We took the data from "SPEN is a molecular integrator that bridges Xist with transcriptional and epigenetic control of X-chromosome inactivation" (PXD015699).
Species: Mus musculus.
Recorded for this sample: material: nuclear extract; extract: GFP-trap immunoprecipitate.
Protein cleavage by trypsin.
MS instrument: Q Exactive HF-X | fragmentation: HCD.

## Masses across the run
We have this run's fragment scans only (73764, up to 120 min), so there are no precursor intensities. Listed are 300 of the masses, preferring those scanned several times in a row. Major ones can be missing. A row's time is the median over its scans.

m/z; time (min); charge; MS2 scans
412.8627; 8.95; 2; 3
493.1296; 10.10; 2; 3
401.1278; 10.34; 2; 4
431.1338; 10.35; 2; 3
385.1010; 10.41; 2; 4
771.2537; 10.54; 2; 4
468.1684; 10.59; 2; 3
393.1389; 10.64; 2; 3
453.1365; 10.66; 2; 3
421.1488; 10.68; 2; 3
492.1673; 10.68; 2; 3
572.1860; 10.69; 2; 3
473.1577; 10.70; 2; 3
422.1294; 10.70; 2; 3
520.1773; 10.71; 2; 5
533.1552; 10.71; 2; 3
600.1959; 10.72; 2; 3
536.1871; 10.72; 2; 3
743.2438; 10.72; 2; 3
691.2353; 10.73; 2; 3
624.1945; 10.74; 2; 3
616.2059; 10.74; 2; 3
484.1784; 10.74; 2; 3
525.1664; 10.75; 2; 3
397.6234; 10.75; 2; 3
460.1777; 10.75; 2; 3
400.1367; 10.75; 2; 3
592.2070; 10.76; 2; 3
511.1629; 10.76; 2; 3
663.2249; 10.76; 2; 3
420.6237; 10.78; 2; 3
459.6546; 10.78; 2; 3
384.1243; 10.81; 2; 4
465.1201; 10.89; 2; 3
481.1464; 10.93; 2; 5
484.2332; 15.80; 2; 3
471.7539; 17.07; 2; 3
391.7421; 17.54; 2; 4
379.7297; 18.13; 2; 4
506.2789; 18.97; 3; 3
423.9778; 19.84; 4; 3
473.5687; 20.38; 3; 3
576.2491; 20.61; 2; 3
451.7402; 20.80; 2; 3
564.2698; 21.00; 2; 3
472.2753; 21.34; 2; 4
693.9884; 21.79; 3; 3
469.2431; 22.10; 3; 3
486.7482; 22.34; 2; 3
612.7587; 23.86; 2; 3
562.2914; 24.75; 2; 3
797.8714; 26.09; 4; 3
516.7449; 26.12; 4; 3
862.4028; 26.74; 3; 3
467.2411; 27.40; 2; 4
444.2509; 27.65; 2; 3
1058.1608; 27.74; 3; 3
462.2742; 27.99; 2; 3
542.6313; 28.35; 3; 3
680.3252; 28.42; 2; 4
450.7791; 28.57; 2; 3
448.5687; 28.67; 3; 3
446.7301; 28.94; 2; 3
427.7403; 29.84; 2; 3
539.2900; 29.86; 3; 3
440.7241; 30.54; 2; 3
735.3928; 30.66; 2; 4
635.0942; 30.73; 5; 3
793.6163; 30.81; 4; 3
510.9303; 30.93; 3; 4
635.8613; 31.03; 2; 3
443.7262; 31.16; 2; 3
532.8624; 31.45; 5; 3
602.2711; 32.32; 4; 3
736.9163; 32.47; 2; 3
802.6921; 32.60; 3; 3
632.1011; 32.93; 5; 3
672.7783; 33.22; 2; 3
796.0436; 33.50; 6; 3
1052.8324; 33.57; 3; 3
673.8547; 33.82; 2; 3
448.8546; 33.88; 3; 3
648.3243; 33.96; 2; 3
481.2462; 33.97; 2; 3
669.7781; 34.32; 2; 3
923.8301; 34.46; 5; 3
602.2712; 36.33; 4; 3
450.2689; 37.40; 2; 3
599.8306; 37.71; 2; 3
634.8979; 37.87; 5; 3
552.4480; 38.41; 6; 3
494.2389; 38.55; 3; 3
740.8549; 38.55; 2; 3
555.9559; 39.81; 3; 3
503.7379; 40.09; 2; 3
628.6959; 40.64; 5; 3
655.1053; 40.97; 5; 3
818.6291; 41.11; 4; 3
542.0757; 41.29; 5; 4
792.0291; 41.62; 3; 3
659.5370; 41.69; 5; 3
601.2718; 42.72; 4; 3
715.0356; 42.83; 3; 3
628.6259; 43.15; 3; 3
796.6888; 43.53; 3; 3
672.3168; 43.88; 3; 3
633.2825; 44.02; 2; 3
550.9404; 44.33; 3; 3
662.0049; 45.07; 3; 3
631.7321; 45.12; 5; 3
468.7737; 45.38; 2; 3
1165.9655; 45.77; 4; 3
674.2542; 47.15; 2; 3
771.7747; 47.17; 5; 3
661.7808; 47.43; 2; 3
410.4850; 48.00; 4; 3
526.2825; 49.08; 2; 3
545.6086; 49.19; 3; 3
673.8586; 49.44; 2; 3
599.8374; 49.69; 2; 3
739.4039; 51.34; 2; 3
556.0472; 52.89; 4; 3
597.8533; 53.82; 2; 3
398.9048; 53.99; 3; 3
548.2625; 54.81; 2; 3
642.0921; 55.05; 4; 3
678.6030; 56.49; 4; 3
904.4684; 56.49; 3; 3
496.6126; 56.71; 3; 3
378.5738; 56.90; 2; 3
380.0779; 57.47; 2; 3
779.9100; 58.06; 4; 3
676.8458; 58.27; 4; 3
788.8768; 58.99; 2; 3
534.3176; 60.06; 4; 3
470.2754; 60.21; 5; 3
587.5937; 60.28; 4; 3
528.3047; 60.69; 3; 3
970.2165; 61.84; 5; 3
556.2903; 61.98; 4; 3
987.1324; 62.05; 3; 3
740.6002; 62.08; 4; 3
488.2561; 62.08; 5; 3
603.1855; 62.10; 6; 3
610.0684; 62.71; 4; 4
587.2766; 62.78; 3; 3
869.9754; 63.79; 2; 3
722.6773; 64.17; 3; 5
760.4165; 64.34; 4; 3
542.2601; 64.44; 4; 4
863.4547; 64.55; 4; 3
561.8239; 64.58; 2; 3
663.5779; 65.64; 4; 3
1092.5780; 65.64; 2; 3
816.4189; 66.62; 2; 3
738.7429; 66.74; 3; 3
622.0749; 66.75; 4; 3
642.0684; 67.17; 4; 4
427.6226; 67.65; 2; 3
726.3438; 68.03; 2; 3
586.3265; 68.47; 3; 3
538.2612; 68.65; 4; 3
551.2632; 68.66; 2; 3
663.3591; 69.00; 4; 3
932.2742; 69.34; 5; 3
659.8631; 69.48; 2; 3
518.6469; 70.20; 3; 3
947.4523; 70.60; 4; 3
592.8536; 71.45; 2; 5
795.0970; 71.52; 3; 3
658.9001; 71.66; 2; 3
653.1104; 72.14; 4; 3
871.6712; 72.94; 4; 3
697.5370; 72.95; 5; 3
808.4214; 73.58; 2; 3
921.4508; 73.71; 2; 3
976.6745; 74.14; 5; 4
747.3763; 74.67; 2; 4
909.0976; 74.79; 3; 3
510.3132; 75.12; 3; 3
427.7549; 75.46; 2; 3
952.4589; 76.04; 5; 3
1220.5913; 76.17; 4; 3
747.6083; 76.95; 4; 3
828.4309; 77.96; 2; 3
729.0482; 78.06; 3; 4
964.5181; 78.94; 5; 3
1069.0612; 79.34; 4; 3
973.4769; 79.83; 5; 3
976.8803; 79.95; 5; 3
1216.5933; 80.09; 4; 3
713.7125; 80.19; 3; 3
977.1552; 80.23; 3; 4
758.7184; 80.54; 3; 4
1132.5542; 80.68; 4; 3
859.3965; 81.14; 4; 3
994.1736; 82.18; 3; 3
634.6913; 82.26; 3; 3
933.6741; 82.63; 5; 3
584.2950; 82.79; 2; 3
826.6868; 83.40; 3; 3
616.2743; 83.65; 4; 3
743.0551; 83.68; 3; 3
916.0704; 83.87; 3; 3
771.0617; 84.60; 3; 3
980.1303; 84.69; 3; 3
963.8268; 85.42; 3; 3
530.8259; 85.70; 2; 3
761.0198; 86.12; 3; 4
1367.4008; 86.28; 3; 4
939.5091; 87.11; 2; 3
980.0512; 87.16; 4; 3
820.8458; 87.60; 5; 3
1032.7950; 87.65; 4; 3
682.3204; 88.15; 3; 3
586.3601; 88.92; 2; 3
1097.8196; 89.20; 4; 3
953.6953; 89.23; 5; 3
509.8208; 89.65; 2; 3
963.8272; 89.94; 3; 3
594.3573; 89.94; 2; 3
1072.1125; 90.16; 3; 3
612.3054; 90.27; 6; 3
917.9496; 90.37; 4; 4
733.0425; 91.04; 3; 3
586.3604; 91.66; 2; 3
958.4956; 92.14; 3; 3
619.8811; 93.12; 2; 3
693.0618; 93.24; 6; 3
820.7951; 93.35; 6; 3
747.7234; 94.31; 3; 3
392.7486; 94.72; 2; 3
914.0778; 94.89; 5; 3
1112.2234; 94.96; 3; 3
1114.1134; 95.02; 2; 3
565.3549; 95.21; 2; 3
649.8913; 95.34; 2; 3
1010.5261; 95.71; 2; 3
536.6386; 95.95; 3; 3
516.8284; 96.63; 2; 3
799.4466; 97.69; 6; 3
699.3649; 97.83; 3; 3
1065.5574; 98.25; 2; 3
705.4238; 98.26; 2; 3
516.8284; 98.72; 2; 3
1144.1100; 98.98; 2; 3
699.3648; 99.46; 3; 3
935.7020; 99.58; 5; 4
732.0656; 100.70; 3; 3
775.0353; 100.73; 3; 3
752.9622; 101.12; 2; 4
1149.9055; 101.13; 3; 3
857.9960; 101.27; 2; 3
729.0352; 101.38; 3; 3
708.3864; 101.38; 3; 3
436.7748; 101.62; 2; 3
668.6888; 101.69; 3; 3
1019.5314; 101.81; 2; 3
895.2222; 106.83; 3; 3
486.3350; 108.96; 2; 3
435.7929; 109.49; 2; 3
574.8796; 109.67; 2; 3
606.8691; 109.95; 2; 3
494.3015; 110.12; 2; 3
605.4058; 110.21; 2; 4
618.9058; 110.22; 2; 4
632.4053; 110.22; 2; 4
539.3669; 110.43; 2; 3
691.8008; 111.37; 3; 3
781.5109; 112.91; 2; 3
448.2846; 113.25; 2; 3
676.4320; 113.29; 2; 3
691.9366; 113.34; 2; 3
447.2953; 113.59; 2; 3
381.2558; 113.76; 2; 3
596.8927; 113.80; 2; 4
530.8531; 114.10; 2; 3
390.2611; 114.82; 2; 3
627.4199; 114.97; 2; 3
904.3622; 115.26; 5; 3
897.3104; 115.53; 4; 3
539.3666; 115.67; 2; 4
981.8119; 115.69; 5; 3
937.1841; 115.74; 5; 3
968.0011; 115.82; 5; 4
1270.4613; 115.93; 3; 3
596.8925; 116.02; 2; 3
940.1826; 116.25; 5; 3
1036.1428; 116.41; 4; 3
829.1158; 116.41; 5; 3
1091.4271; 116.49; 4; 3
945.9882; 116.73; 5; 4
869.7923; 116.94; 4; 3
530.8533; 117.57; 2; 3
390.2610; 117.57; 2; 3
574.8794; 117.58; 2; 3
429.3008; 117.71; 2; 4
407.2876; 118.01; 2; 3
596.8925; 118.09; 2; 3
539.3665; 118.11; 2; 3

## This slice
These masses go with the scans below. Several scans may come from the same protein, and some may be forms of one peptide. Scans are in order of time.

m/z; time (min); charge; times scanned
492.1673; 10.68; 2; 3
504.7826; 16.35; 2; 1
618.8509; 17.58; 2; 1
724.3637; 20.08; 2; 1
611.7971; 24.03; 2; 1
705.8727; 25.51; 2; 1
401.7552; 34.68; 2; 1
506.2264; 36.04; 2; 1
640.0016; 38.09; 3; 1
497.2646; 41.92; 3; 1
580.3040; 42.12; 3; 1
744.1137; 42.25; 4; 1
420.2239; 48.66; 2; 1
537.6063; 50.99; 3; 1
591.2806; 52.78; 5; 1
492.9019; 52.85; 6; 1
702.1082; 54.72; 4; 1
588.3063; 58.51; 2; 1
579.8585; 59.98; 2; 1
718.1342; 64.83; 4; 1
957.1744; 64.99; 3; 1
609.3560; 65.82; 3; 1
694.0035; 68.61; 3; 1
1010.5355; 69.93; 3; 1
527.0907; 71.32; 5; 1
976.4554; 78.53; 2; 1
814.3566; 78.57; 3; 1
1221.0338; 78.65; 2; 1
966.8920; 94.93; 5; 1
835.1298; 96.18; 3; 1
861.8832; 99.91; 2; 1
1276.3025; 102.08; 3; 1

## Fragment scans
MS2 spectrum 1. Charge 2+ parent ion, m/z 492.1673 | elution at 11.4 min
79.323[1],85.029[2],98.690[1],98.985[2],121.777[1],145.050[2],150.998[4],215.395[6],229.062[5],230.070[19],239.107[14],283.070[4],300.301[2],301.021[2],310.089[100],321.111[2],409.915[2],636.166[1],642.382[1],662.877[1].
Peak annotations: none made
First choice: unidentified

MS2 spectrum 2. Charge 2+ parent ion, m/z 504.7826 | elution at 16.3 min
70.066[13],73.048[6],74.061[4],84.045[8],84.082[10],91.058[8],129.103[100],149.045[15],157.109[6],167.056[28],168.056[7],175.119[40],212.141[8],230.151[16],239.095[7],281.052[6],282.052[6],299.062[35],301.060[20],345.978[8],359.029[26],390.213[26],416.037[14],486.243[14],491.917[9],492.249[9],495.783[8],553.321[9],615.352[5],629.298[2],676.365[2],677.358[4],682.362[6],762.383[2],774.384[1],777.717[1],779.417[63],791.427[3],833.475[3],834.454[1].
Peak annotations: 70.07 (Imm-P), 74.06 (a1), 84.05 (Imm-E-H2O), 84.08 (Imm-K-NH3), 157.11 (y1-H2O), 175.12 (y1), 212.14 (b2-H2O), 230.15 (b2), 390.21 (y6^2+), 495.78 (prec-H2O^2+), 553.32 (y4), 682.36 (y5), 779.42 (y6), 834.45 (b7)
First choice: TKPELQHR - fairly confident
Protein: Chromatin remodeling regulator CECR2 (Cecr2, E9Q2Z1)

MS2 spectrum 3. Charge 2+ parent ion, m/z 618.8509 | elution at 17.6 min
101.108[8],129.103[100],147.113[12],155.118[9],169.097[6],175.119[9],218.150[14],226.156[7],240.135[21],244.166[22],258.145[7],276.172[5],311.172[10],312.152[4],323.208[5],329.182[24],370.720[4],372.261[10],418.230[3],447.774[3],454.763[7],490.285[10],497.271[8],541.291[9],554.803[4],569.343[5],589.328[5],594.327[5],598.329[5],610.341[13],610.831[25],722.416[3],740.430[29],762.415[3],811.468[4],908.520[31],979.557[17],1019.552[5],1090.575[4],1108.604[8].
Peak annotations: 101.11 (a1), 129.10 (y1-H2O), 147.11 (y1), 169.10 (internal-AP), 218.15 (y2), 226.16 (internal-PK), 240.14 (b2-H2O), 258.15 (b2), 311.17 (b3-H2O), 312.15 (b3-NH3), 323.21 (internal-PPK), 329.18 (b3), 370.72 (y7^2+), 418.23 (y4), 454.76 (y9^2+), 490.29 (y10^2+), 497.27 (b5), 554.80 (y11^2+), 594.33 (b6), 610.34 (prec-NH3^2+), 722.42 (y7-H2O), 740.43 (y7), 811.47 (y8), 908.52 (y9), 979.56 (y10), 1019.55 (b10), 1108.60 (y11)
First choice: KEAPAPPKAEAK - confident
Protein: Large ribosomal subunit protein uL23 (Rpl23a, P62751)

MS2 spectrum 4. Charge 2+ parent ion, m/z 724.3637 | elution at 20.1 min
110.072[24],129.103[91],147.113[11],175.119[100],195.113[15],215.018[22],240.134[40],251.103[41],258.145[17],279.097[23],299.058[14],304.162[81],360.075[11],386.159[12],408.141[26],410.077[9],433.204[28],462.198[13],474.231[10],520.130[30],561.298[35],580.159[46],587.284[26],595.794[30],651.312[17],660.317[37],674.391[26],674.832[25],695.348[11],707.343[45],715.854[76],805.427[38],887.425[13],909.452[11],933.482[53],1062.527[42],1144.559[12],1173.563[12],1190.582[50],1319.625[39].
Peak annotations: 175.12 (y1), 240.13 (b2-H2O), 258.15 (b2), 304.16 (y2), 433.20 (y3), 561.30 (y4), 587.28 (y9-NH3^2+), 595.79 (y9^2+), 651.31 (y10-H2O^2+), 660.32 (y10^2+), 715.85 (prec-NH3^2+), 805.43 (y6), 887.43 (b7), 933.48 (y7), 1062.53 (y8), 1144.56 (b9), 1173.56 (y9-NH3), 1190.58 (y9), 1319.63 (y10)
First choice: KEQEQMLKEER - confident
Protein: Chromatin remodeling regulator CECR2 (Cecr2, E9Q2Z1)

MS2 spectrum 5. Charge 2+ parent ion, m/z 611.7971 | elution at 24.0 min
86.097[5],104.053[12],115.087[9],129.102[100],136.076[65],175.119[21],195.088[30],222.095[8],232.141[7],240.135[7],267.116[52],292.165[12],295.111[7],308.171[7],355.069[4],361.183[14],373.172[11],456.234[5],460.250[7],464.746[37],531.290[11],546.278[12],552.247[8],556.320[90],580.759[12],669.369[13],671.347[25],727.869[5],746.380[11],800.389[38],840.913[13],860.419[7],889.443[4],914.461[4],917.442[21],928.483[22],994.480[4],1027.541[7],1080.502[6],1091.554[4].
Peak annotations: 104.05 (Imm-M), 136.08 (Imm-Y), 175.12 (y1), 232.14 (y2), 267.12 (a2), 292.17 (internal-YK), 295.11 (b2), 373.17 (internal-KED), 456.23 (y8-NH3^2+), 464.75 (y8^2+), 546.28 (y9^2+), 552.25 (b4), 556.32 (y5), 671.35 (y6), 800.39 (y7), 928.48 (y8), 1091.55 (y9)
First choice: MYKEDPVQGR - confident
Protein: Chromatin remodeling regulator CECR2 (Cecr2, E9Q2Z1)

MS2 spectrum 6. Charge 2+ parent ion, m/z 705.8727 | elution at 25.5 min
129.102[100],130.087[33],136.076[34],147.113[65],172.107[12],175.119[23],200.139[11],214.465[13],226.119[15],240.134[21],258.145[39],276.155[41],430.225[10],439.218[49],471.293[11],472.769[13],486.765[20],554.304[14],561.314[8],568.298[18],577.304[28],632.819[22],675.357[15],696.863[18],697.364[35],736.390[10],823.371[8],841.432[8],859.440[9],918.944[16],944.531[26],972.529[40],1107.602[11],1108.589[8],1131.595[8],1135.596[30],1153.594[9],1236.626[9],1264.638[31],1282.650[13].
Peak annotations: 129.10 (y1-H2O), 130.09 (y1-NH3), 136.08 (Imm-Y), 147.11 (y1), 240.13 (b2-H2O), 258.15 (b2), 276.16 (y2), 430.23 (b7^2+), 439.22 (y3), 486.77 (b8^2+), 561.31 (b4), 568.30 (b9^2+), 577.30 (y9^2+), 632.82 (b10^2+), 675.36 (b5), 696.86 (prec-H2O^2+), 697.36 (prec-NH3^2+), 736.39 (y6), 841.43 (b7-H2O), 859.44 (b7), 944.53 (a8), 972.53 (b8), 1107.60 (a9), 1135.60 (b9), 1153.59 (y9), 1264.64 (b10), 1282.65 (y10)
First choice: KEFRNPSIYEK - confident
Protein: SAP30-binding protein (Sap30bp, Q02614)

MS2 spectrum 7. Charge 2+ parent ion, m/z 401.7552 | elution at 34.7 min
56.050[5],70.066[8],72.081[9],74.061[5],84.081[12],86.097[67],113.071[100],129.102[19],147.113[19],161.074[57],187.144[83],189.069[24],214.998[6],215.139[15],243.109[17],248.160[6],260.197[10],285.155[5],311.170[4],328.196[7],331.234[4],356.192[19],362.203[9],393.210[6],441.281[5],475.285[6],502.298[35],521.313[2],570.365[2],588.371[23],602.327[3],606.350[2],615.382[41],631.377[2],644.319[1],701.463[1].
Peak annotations: 74.06 (a1), 84.08 (Imm-K-NH3), 86.10 (Imm-L/I), 129.10 (y1-H2O), 147.11 (y1), 187.14 (a2), 215.14 (b2), 248.16 (y2), 362.20 (y3), 475.29 (y4), 570.37 (y5-H2O), 588.37 (y5)
First choice: TILLNTK - confident
Protein: Ras GTPase-activating-like protein IQGAP1 (Iqgap1, Q9JKF1)

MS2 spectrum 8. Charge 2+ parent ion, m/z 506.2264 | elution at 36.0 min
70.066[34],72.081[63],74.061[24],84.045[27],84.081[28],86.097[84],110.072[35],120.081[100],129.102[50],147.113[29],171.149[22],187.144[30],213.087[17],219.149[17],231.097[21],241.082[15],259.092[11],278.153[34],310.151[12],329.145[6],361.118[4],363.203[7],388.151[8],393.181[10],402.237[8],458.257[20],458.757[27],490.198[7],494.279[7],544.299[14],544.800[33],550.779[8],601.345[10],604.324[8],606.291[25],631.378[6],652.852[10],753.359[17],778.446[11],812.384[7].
Peak annotations: 72.08 (Imm-V), 84.05 (Imm-E-H2O), 84.08 (Imm-K-NH3), 120.08 (Imm-F), 129.10 (y1-H2O), 147.11 (y1), 231.10 (a2), 241.08 (b2-H2O), 259.09 (b2), 278.15 (y2), 329.15 (internal-VND), 361.12 (internal-NDM), 388.15 (b3-H2O), 393.18 (y3), 490.20 (y4-NH3), 606.29 (y5), 753.36 (y6)
First choice: EEFVNDMK - confident
Protein: Chromatin remodeling regulator CECR2 (Cecr2, E9Q2Z1)

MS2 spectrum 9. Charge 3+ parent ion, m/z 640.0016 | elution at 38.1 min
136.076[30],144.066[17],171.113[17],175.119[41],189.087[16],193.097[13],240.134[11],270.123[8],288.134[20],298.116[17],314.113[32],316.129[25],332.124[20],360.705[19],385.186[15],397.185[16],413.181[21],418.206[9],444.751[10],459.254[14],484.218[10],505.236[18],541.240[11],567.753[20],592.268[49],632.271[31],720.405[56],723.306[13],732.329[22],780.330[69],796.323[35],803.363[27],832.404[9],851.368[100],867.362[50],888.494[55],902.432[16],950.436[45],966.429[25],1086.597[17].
Peak annotations: 175.12 (y1), 240.13 (b2-H2O), 360.71 (y6^2+), 444.75 (y8^2+), 720.41 (y6), 832.40 (b7), 888.49 (y8), 1086.60 (y10)
First choice: KETEDKTPTPAPSFLTR - fairly confident
Protein: Methylcytosine dioxygenase TET1 (Tet1, Q3URK3)

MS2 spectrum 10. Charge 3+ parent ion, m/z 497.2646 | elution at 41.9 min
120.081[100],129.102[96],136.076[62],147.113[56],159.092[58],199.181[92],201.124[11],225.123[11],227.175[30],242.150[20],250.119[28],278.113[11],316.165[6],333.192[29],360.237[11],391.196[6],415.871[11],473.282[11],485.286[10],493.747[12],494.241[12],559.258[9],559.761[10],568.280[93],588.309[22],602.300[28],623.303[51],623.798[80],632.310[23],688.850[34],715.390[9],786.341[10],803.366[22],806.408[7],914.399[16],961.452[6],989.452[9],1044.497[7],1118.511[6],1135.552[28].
Peak annotations: 129.10 (y1-H2O), 136.08 (Imm-Y), 147.11 (y1), 159.09 (Imm-W), 199.18 (a2), 227.18 (b2), 242.15 (internal-LQ), 316.17 (y2-NH3), 333.19 (y2), 559.76 (y8-NH3^2+), 568.28 (y8^2+), 623.30 (y9-H2O^2+), 623.80 (y9-NH3^2+), 632.31 (y9^2+), 688.85 (y10^2+), 803.37 (internal-PERYEQ), 1135.55 (y8)
First choice: ILQPERYEQWK - confident
Protein: Lysine-specific demethylase 4B (Kdm4b, Q91VY5)

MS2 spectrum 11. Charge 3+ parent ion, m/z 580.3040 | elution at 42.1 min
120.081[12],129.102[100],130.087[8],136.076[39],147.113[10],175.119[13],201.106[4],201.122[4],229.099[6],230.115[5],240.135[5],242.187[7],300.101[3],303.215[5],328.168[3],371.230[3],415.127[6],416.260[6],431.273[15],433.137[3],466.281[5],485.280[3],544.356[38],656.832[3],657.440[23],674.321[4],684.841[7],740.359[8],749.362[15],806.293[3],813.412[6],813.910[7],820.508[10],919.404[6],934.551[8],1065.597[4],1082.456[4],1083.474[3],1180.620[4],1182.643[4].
Peak annotations: 129.10 (y1-H2O), 130.09 (y1-NH3), 136.08 (Imm-Y), 147.11 (y1), 242.19 (b2), 303.22 (y2), 371.23 (b3), 431.27 (y3), 433.14 (internal-EGMD), 544.36 (y4), 657.44 (y5), 674.32 (b6), 684.84 (y11^2+), 740.36 (y12-H2O^2+), 749.36 (y12^2+), 813.41 (y13^2+), 813.91 (y13^2+ isotope), 820.51 (y6), 919.40 (b8), 934.55 (y7), 1065.60 (y8), 1082.46 (b9), 1180.62 (y9)
First choice: IKEGMDMNYIIQRK - confident
Protein: SAP30-binding protein (Sap30bp, Q02614)

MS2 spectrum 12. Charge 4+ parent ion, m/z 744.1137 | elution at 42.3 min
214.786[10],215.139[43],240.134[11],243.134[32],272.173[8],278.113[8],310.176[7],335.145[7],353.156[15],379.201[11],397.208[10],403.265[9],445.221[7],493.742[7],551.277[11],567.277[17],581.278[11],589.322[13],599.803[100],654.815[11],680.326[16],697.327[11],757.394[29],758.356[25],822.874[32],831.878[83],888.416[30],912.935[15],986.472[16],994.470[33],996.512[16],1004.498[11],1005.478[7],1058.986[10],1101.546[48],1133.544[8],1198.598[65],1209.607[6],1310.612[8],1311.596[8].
Peak annotations: 215.14 (internal-EI-CO), 243.13 (internal-EI), 310.18 (y2), 335.15 (b4-H2O), 353.16 (b4), 379.20 (y3-H2O), 397.21 (y3), 493.74 (b10^2+), 551.28 (y9^2+), 567.28 (b11^2+), 599.80 (y10^2+), 680.33 (b13^2+), 697.33 (y5), 758.36 (b15-H2O^2+), 822.87 (b16-H2O^2+), 831.88 (b16^2+), 888.42 (b17^2+), 986.47 (b10), 994.47 (y17^2+), 1004.50 (y8), 1005.48 (b20-NH3^2+), 1101.55 (y9), 1133.54 (b11), 1198.60 (y10)
First choice: HGGTPARPPDFPESSEIPPGHIYHSYK - fairly confident
Protein: Chromatin remodeling regulator CECR2 (Cecr2, E9Q2Z1)

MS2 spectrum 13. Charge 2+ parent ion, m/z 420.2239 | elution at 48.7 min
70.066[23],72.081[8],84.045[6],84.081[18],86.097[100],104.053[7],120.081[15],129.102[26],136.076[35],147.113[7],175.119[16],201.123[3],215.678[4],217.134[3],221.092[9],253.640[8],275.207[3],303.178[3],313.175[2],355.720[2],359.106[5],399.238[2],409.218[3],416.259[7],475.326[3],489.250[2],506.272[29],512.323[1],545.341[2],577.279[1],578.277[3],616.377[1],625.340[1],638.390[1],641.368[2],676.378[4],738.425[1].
Peak annotations: 70.07 (Imm-P), 86.10 (Imm-L/I), 120.08 (Imm-F), 136.08 (Imm-Y), 175.12 (y1), 221.09 (b2), 253.64 (y4^2+), 409.22 (y3), 489.25 (y4-NH3), 506.27 (y4), 676.38 (y6)
First choice: YGIPFSR - fairly confident
Protein: Lysine-specific demethylase 4B (Kdm4b, Q91VY5)

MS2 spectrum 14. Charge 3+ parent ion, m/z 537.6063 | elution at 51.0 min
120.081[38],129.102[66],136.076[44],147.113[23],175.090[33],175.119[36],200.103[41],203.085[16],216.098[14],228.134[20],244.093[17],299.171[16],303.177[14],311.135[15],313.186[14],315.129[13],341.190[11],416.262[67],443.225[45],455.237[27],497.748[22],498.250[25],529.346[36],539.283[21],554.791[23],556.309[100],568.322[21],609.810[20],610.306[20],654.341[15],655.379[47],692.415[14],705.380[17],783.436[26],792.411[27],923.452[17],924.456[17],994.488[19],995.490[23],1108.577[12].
Relative to scan 11, this peptide measures about 128.09 Da lighter. Shifted by that mass: scan 11's y2 to 175.12 (y1 here), y3 to 303.18 (y2 here), y4 to 416.26 (y3 here), y5 to 529.35 (y4 here), y6 to 692.42 (y5 here).
Peak annotations: 136.08 (Imm-Y), 175.12 (y1), 303.18 (y2), 416.26 (y3), 529.35 (y4), 692.42 (y5)
First choice: IKEGMDMNYIIQR - fairly confident
Protein: SAP30-binding protein (Sap30bp, Q02614)

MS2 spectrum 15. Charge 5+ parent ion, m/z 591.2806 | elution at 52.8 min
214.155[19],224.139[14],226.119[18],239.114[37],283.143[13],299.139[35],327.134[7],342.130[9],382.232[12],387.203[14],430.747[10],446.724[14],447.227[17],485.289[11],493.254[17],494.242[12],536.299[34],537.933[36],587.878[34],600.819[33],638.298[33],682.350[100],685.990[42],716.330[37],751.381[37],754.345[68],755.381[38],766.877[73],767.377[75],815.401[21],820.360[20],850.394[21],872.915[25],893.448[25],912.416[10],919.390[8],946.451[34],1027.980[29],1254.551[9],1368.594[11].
Peak annotations: 214.16 (a2), 224.14 (b2-H2O), 387.20 (b3-H2O), 536.30 (y8^2+), 587.88 (prec-NH3^5+), 600.82 (y9^2+), 682.35 (y10^2+), 815.40 (y12^2+), 872.92 (y13^2+), 946.45 (y14^2+), 1027.98 (y15^2+)
First choice: QIYYSDKYFDEHYEYRHVMLPR - fairly confident
Protein: Cyclin-dependent kinases regulatory subunit 2 (Cks2, P56390)

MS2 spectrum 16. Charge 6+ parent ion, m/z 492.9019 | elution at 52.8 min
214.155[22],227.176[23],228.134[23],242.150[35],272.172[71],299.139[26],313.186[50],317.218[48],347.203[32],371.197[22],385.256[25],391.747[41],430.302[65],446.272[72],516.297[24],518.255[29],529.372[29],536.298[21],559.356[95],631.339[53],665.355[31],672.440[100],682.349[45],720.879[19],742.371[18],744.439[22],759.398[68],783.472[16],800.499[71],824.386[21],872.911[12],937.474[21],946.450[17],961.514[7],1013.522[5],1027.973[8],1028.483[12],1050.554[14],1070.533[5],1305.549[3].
Same neutral mass as scan 15, at another charge and at about the same time. Shared peaks include that scan's y8^2+, y10^2+, y13^2+, y14^2+ and y15^2+.
Peak annotations: 214.16 (a2), 242.15 (b2), 272.17 (y2), 385.26 (y3), 516.30 (y4), 536.30 (y8^2+), 682.35 (y10^2+), 742.37 (y11-NH3^2+), 872.91 (y13^2+), 946.45 (y14^2+), 1027.97 (y15^2+), 1028.48 (y15^2+ isotope)
First choice: QIYYSDKYFDEHYEYRHVMLPR - fairly confident
Protein: Cyclin-dependent kinases regulatory subunit 2 (Cks2, P56390)
Probable co-eluting peptide: ALQLIVTAR, 2+, precursor 492.81. Ions: 313.19 (b3), 347.20 (y3), 446.27 (y4), 559.36 (y5), 672.44 (y6), 800.50 (y7)

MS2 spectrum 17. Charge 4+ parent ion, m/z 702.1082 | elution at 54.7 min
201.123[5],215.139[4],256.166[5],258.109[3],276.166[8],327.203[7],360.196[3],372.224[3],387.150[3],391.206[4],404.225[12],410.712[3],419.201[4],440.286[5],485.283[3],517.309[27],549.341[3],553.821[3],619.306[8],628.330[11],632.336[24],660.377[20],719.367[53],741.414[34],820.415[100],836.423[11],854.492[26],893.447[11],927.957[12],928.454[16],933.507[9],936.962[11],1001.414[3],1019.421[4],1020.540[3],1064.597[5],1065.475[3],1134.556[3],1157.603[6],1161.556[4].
Peak annotations: 201.12 (internal-IS), 215.14 (internal-LT), 258.11 (internal-QE), 276.17 (y2), 387.15 (internal-QEE), 404.23 (y3), 410.71 (y7^2+), 517.31 (y4), 628.33 (b5), 632.34 (y5), 719.37 (y6), 741.41 (b6), 820.42 (y7), 836.42 (b14^2+), 854.49 (b7), 893.45 (b15^2+), 927.96 (b16-H2O^2+), 928.45 (b16-NH3^2+), 933.51 (y8), 936.96 (b16^2+), 1020.54 (y9), 1157.60 (b10)
First choice: KLQEEIISSEKQEENSLTSDLQTR - confident
Protein: Chromatin remodeling regulator CECR2 (Cecr2, E9Q2Z1)

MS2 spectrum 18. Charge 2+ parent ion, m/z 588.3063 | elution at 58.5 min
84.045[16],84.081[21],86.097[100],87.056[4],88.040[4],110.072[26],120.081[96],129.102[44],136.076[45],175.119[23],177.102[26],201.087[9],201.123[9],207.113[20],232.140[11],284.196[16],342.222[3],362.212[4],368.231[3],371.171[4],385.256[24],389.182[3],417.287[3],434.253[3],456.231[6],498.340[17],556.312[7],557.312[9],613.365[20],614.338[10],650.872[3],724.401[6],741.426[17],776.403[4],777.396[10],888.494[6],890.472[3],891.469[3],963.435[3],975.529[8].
Peak annotations: 84.05 (Imm-E-H2O), 86.10 (Imm-L/I), 88.04 (Imm-D), 120.08 (Imm-F), 175.12 (y1), 201.09 (b2), 362.21 (y6-H2O^2+), 368.23 (y3-NH3), 385.26 (y3), 498.34 (y4), 613.37 (y5), 724.40 (y6-NH3), 741.43 (y6), 888.49 (y7), 975.53 (y8)
First choice: EASFQDLPLR - confident
Protein: Chromatin remodeling regulator CECR2 (Cecr2, E9Q2Z1)

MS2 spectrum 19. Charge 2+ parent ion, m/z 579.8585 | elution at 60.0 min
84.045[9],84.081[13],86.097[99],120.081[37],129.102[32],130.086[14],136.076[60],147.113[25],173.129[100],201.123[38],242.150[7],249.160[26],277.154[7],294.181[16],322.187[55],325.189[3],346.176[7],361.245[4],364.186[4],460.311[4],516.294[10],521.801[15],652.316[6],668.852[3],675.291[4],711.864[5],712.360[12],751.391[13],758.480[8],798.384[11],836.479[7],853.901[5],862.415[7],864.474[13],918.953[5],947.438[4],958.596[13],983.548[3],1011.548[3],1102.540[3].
Peak annotations: 84.05 (Imm-Q-NH3), 84.08 (Imm-K-NH3), 86.10 (Imm-L/I), 129.10 (y1-H2O), 130.09 (y1-NH3), 147.11 (y1), 173.13 (a2), 201.12 (b2), 242.15 (internal-QI), 361.25 (y3), 460.31 (y4), 758.48 (y7), 958.60 (y9)
First choice: TVSLGQIVITK - confident
Protein: Lysine-specific demethylase 4B (Kdm4b, Q91VY5)

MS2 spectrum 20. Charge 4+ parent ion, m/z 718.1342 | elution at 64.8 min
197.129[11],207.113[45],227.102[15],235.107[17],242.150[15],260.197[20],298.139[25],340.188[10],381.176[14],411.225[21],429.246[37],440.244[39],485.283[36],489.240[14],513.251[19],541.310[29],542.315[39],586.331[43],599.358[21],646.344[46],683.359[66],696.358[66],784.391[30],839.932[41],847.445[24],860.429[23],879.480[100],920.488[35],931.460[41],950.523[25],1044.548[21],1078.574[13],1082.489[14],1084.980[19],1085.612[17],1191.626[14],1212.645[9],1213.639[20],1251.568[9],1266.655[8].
Peak annotations: 298.14 (internal-PEA), 340.19 (b3), 381.18 (internal-PPGE), 411.23 (b4), 440.24 (y8^2+), 513.25 (y4), 683.36 (y6), 839.93 (b16^2+), 879.48 (y8), 950.52 (y9), 1044.55 (b20^2+), 1078.57 (y10), 1213.64 (b24-H2O^2+), 1266.66 (b12)
First choice: IPEAPPGEPLQHPPFAIQAPVGISNHR - fairly confident
Protein: Chromatin remodeling regulator CECR2 (Cecr2, E9Q2Z1)

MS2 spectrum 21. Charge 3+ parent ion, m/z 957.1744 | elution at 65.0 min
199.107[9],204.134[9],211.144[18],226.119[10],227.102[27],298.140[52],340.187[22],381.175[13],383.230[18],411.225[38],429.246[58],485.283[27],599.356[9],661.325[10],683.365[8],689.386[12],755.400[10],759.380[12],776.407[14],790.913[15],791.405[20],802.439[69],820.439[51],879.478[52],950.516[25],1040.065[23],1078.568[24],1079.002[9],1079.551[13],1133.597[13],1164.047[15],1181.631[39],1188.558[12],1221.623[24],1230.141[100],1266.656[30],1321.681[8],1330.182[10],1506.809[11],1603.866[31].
Same neutral mass as scan 20, at another charge and at about the same time. Recurring here: scan 20's b3, b4, b12, y6, y8, y9 and y10.
Peak annotations: 199.11 (internal-PE-CO), 211.14 (b2), 227.10 (internal-PE), 298.14 (internal-PEA), 340.19 (b3), 381.18 (internal-PPGE), 383.23 (a4), 411.23 (b4), 683.37 (y6), 791.41 (b8), 802.44 (y15^2+), 879.48 (y8), 950.52 (y9), 1040.07 (y19^2+), 1078.57 (y10), 1181.63 (y22^2+), 1221.62 (y23-NH3^2+), 1230.14 (y23^2+), 1266.66 (b12), 1321.68 (y25-NH3^2+), 1330.18 (y25^2+), 1506.81 (y14), 1603.87 (y15)
First choice: IPEAPPGEPLQHPPFAIQAPVGISNHR - fairly confident
Protein: Chromatin remodeling regulator CECR2 (Cecr2, E9Q2Z1)

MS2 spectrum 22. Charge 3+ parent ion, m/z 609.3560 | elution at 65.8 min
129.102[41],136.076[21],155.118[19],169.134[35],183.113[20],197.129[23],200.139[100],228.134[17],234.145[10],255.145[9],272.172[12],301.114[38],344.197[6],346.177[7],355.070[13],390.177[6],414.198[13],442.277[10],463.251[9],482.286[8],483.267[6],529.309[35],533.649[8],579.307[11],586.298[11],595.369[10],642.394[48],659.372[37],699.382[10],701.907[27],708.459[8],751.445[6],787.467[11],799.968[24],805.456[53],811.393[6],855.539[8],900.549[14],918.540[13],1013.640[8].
Peak annotations: 129.10 (y1-H2O), 200.14 (a2), 228.13 (b2), 234.15 (y2), 344.20 (y3-H2O), 390.18 (internal-FNQ), 463.25 (y4), 533.65 (y14^3+), 586.30 (internal-PVFNQ), 659.37 (y6), 699.38 (internal-PVFNQI), 701.91 (y12^2+), 751.45 (y13^2+), 787.47 (y7), 799.97 (y14^2+), 900.55 (y8), 1013.64 (y9)
First choice: NIPVFNQILKPVTQSK - confident
Protein: Methylcytosine dioxygenase TET1 (Tet1, Q3URK3)
Probable co-eluting peptide: DANLYISGLPR, 2+, precursor 609.83. Ions: 272.17 (y2), 301.11 (b3), 414.20 (b4), 442.28 (y4), 529.31 (y5), 642.39 (y6), 805.46 (y7), 918.54 (y8)

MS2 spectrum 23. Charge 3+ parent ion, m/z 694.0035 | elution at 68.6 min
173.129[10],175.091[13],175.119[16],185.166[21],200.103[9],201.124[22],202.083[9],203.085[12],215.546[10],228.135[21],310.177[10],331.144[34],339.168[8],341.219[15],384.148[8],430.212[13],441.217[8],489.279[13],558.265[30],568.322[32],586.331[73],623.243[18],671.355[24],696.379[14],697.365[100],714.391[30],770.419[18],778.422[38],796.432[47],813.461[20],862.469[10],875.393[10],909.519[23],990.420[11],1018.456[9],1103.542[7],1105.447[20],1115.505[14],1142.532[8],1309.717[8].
Peak annotations: 228.14 (b4-H2O^2+), 310.18 (y2), 341.22 (b3-NH3), 441.22 (y3), 862.47 (b7), 875.39 (y7), 990.42 (y8), 1105.45 (y9)
First choice: KTKDLFELDDDFTAMYK - fairly confident
Protein: Chromatin remodeling regulator CECR2 (Cecr2, E9Q2Z1)

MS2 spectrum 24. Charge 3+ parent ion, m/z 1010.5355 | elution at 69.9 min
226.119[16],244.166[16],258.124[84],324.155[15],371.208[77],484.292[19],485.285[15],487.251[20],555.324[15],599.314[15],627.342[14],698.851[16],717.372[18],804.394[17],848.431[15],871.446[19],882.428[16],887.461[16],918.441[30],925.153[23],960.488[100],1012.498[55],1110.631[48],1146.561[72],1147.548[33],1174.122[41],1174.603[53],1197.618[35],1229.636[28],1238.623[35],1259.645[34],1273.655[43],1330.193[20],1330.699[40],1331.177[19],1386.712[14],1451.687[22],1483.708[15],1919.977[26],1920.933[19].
Peak annotations: 258.12 (b2), 324.16 (internal-PPE), 371.21 (b3), 484.29 (b4), 555.32 (b5), 698.85 (y12^2+), 717.37 (y6), 804.39 (y7), 918.44 (y8), 960.49 (y17^2+), 1110.63 (b10), 1146.56 (y10), 1174.12 (y21^2+), 1229.64 (y22-NH3^2+), 1259.65 (y11), 1273.66 (y23^2+), 1330.19 (y24^2+), 1330.70 (y24^2+ isotope), 1386.71 (y25^2+), 1483.71 (y13), 1919.98 (y17)
First choice: AWLLAQGKELPPELSHLDLNSPMREGK - confident
Protein: Chromatin remodeling regulator CECR2 (Cecr2, E9Q2Z1)

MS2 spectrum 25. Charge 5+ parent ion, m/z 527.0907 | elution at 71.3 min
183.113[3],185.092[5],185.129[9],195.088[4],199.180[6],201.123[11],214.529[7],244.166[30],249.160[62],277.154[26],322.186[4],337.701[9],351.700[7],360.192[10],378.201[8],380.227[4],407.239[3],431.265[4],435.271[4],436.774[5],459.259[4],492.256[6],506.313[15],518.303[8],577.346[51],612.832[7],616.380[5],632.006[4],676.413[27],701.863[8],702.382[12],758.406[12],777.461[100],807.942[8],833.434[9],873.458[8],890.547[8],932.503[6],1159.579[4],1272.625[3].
Peak annotations: 185.13 (b2), 244.17 (y2), 701.86 (y11^2+), 758.41 (y12^2+), 807.94 (y13^2+), 873.46 (y14^2+)
First choice: AIPSLHGPLMVLNHVVRQDYFPK - fairly confident
Protein: Ran GTPase-activating protein 1 (Rangap1, P46061)
Probable co-eluting peptide: YLTVAAIFR, 2+, precursor 527.31. Ions: 277.15 (b2), 322.19 (y2), 378.20 (b3), 435.27 (y3), 577.35 (y5), 676.41 (y6), 777.46 (y7), 890.55 (y8)

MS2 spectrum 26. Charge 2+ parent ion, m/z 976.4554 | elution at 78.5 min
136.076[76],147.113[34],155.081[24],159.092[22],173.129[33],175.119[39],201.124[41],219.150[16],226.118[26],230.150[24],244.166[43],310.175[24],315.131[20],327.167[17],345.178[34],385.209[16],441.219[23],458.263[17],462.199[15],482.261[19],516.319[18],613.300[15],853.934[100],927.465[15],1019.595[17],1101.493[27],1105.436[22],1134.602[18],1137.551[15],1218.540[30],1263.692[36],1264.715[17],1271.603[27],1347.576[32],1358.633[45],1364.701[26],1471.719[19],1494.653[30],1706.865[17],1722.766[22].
Against scan 23, the neutral mass is about 128.09 Da lighter. Shared peaks include scan 23's y2, y3 and y9.
Peak annotations: 136.08 (Imm-Y), 147.11 (y1), 230.15 (b2), 310.18 (y2), 327.17 (b3-H2O), 345.18 (b3), 441.22 (y3), 458.26 (b4), 613.30 (y5), 1105.44 (y9), 1218.54 (y10), 1347.58 (y11), 1494.65 (y12), 1722.77 (y14)
First choice: TKDLFELDDDFTAMYK - confident
Protein: Chromatin remodeling regulator CECR2 (Cecr2, E9Q2Z1)

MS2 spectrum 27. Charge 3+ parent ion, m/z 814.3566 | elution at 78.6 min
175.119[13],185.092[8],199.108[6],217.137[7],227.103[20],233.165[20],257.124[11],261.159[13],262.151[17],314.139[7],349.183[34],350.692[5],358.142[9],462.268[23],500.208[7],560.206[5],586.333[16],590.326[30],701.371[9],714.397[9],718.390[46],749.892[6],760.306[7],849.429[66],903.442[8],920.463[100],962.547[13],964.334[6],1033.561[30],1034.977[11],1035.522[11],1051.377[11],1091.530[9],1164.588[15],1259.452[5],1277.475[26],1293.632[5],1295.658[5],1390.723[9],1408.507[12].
Peak annotations: 175.12 (y1), 185.09 (internal-SP), 199.11 (internal-PE-CO), 227.10 (internal-PE), 257.12 (b3), 262.15 (y2), 349.18 (y3), 350.69 (y6-H2O^2+), 358.14 (internal-PEM), 462.27 (y4), 500.21 (b6), 590.33 (y5), 718.39 (y6), 849.43 (y7), 903.44 (y8-NH3), 920.46 (y8), 1051.38 (b11), 1164.59 (y10), 1259.45 (b13-H2O), 1277.48 (b13), 1293.63 (y11), 1408.51 (b14)
First choice: GAQGGESMMDSPEMIAMQQLSSR - confident
Protein: Chromatin remodeling regulator CECR2 (Cecr2, E9Q2Z1)

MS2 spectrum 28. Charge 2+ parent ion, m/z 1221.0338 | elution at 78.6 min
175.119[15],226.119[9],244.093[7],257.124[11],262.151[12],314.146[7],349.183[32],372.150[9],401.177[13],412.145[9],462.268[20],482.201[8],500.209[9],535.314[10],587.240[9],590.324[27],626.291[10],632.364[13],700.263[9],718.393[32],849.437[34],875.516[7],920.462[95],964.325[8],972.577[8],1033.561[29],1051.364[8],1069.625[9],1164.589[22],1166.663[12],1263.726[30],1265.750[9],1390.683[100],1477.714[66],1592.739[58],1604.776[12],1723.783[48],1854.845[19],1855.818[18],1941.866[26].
The same neutral mass as scan 27, at another charge and at about the same time. The peaks in common include that scan's y1, y2, y3, y4, y5, y6, y8 and y10.
Peak annotations: 175.12 (y1), 244.09 (internal-GGE), 257.12 (b3), 262.15 (y2), 314.15 (b4), 349.18 (y3), 372.15 (internal-QGGE), 462.27 (y4), 482.20 (b6-H2O), 500.21 (b6), 587.24 (b7), 590.32 (y5), 718.39 (y6), 920.46 (y8), 1164.59 (y10), 1390.68 (y12), 1477.71 (y13), 1592.74 (y14), 1723.78 (y15), 1941.87 (y17)
First choice: GAQGGESMMDSPEMIAMQQLSSR - confident
Protein: Chromatin remodeling regulator CECR2 (Cecr2, E9Q2Z1)

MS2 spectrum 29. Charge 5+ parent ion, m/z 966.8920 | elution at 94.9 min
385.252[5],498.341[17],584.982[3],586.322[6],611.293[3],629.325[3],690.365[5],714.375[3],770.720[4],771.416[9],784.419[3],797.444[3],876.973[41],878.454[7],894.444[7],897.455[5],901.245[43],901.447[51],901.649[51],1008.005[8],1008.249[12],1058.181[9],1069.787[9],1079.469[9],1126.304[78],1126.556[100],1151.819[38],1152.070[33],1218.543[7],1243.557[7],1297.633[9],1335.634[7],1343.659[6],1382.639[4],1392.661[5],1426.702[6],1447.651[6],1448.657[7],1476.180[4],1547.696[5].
Peak annotations: 385.25 (y3), 498.34 (y4), 584.98 (y15^3+), 714.38 (y12-NH3^2+), 771.42 (y13^2+), 876.97 (y15^2+), 1382.64 (b22^2+), 1547.70 (b13)
First choice: DITPQTFHSYLEDIINYRWELEEGKPNPLREASFQDLPLR - tentative
Protein: Chromatin remodeling regulator CECR2 (Cecr2, E9Q2Z1), if the peptide is right

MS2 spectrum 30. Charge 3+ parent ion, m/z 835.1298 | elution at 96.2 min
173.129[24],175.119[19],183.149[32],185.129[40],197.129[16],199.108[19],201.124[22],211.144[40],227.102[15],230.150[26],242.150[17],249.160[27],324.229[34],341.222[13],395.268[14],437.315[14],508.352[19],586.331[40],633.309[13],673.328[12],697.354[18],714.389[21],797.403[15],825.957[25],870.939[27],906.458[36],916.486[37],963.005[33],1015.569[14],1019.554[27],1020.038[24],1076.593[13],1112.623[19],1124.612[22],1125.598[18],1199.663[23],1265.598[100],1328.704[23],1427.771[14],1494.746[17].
Peak annotations: 175.12 (y1), 185.13 (b2), 242.15 (internal-GAL), 324.23 (internal-PLL), 395.27 (internal-LAPL), 437.32 (internal-PLLL), 508.35 (internal-PLLLA), 633.31 (y12^2+), 697.35 (y13^2+), 797.40 (y15^2+), 870.94 (y16^2+), 906.46 (y17^2+), 963.01 (y18^2+), 1019.55 (y19^2+), 1124.61 (y21^2+), 1265.60 (y12), 1494.75 (y14)
First choice: ALAPLLLAFVTKPNGALETCSFAR - fairly confident
Protein: Ran GTPase-activating protein 1 (Rangap1, P46061)

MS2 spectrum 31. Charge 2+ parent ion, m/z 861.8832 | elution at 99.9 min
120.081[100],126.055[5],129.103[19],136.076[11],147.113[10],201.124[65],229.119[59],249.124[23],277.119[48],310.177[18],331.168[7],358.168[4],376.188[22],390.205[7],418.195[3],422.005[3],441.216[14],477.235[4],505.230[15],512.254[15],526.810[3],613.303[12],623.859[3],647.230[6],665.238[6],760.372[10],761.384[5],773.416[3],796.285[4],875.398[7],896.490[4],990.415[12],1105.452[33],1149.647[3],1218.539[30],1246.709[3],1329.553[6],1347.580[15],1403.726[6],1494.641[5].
Relative to scan 26, this peptide measures about 229.14 Da lighter. The peaks in common include that scan's y1, y2, y3, y5, y9, y10, y11 and y12. Moved by the same mass: that scan's b4 to 229.12 (b2 here).
Peak annotations: 120.08 (Imm-F), 129.10 (y1-H2O), 136.08 (Imm-Y), 147.11 (y1), 201.12 (a2), 229.12 (b2), 249.12 (internal-FT), 277.12 (internal-FE), 310.18 (y2), 376.19 (b3), 390.21 (internal-LFE), 441.22 (y3), 477.24 (a4), 505.23 (b4), 512.25 (y4), 613.30 (y5), 760.37 (y6), 875.40 (y7), 1105.45 (y9), 1218.54 (y10), 1347.58 (y11), 1494.64 (y12)
First choice: DLFELDDDFTAMYK - confident
Protein: Chromatin remodeling regulator CECR2 (Cecr2, E9Q2Z1)

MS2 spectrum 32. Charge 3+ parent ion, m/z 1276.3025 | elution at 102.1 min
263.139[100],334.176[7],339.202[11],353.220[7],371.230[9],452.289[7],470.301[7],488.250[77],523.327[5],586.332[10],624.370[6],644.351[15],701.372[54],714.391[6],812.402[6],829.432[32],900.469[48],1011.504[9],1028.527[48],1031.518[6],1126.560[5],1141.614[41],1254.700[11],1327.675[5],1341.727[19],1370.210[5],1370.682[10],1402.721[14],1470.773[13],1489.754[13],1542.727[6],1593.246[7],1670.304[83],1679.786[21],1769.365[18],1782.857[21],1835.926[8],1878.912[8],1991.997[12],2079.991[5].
Peak annotations: 263.14 (y2), 334.18 (y3), 339.20 (b4-H2O), 371.23 (internal-ASVL), 452.29 (b5-H2O), 470.30 (b5), 488.25 (y5), 523.33 (b6-H2O), 624.37 (b7-H2O), 644.35 (y6), 701.37 (y7), 812.40 (y8-NH3), 829.43 (y8), 900.47 (y9), 1011.50 (y10-NH3), 1028.53 (y10), 1031.52 (b20-NH3^2+), 1141.61 (y11), 1254.70 (y12), 1341.73 (y13), 1402.72 (b14), 1470.77 (y14), 1489.75 (b15), 1542.73 (y28^2+), 1593.25 (y29^2+), 1835.93 (y17), 1878.91 (b18), 1992.00 (b19)
First choice: VASVLATTTEDTGRSPEYLSFMESLLQAQGRPGAPF - confident
Protein: Lysine-specific demethylase 4B (Kdm4b, Q91VY5)

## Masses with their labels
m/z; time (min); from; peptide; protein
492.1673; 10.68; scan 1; unknown; -
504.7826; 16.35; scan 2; TKPELQHR; Cecr2
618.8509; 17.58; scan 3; KEAPAPPKAEAK; Rpl23a
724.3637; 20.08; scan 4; KEQEQMLKEER; Cecr2
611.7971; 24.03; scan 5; MYKEDPVQGR; Cecr2
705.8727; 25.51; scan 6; KEFRNPSIYEK; Sap30bp
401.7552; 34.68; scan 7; TILLNTK; Iqgap1
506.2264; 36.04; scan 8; EEFVNDMK; Cecr2
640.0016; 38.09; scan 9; KETEDKTPTPAPSFLTR; Tet1
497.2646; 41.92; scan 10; ILQPERYEQWK; Kdm4b
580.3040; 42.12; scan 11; IKEGMDMNYIIQRK; Sap30bp
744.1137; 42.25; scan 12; HGGTPARPPDFPESSEIPPGHIYHSYK; Cecr2
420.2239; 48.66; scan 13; YGIPFSR; Kdm4b
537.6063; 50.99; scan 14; IKEGMDMNYIIQR; Sap30bp
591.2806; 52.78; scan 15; QIYYSDKYFDEHYEYRHVMLPR; Cks2
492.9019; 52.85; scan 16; QIYYSDKYFDEHYEYRHVMLPR; Cks2
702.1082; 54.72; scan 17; KLQEEIISSEKQEENSLTSDLQTR; Cecr2
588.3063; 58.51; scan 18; EASFQDLPLR; Cecr2
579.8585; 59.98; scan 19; TVSLGQIVITK; Kdm4b
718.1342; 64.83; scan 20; IPEAPPGEPLQHPPFAIQAPVGISNHR; Cecr2
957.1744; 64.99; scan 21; IPEAPPGEPLQHPPFAIQAPVGISNHR; Cecr2
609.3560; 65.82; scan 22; NIPVFNQILKPVTQSK; Tet1
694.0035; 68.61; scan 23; KTKDLFELDDDFTAMYK; Cecr2
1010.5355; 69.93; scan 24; AWLLAQGKELPPELSHLDLNSPMREGK; Cecr2
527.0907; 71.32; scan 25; AIPSLHGPLMVLNHVVRQDYFPK; Rangap1
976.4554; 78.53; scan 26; TKDLFELDDDFTAMYK; Cecr2
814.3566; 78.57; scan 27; GAQGGESMMDSPEMIAMQQLSSR; Cecr2
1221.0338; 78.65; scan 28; GAQGGESMMDSPEMIAMQQLSSR; Cecr2
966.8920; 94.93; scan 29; DITPQTFHSYLEDIINYRWELEEGKPNPLREASFQDLPLR (uncertain); Cecr2, if the peptide is right
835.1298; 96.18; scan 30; ALAPLLLAFVTKPNGALETCSFAR; Rangap1
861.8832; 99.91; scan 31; DLFELDDDFTAMYK; Cecr2
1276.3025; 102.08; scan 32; VASVLATTTEDTGRSPEYLSFMESLLQAQGRPGAPF; Kdm4b

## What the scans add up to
- Scans 2, 4, 5, 8, 12, 17, 18, 20, 21, 23, 24, 26, 27, 28 and 31: 13 peptides of Chromatin remodeling regulator CECR2 (Cecr2, E9Q2Z1). These scans cover residues 102-111, 164-173, 209-232, 297-304, 347-357, 382-425, 477-484, 653-679, 727-753 and 861-883 of its 1453 residues. Scan 29 may belong here too.
- Scans 6, 11 and 14: 3 peptides of SAP30-binding protein (Sap30bp, Q02614). These scans cover residues 143-167 of its 308 residues.
- Scans 9 and 22: 2 peptides of Methylcytosine dioxygenase TET1 (Tet1, Q3URK3). These scans cover residues 59-75 and 1164-1179 of its 2039 residues.
- Scans 10, 13, 19 and 32: 4 peptides of Lysine-specific demethylase 4B (Kdm4b, Q91VY5). These scans cover residues 254-260, 324-334, 906-916 and 1051-1086 of its 1086 residues.
- Scans 25 and 30: 2 peptides of Ran GTPase-activating protein 1 (Rangap1, P46061). These scans cover residues 533-579 of its 589 residues.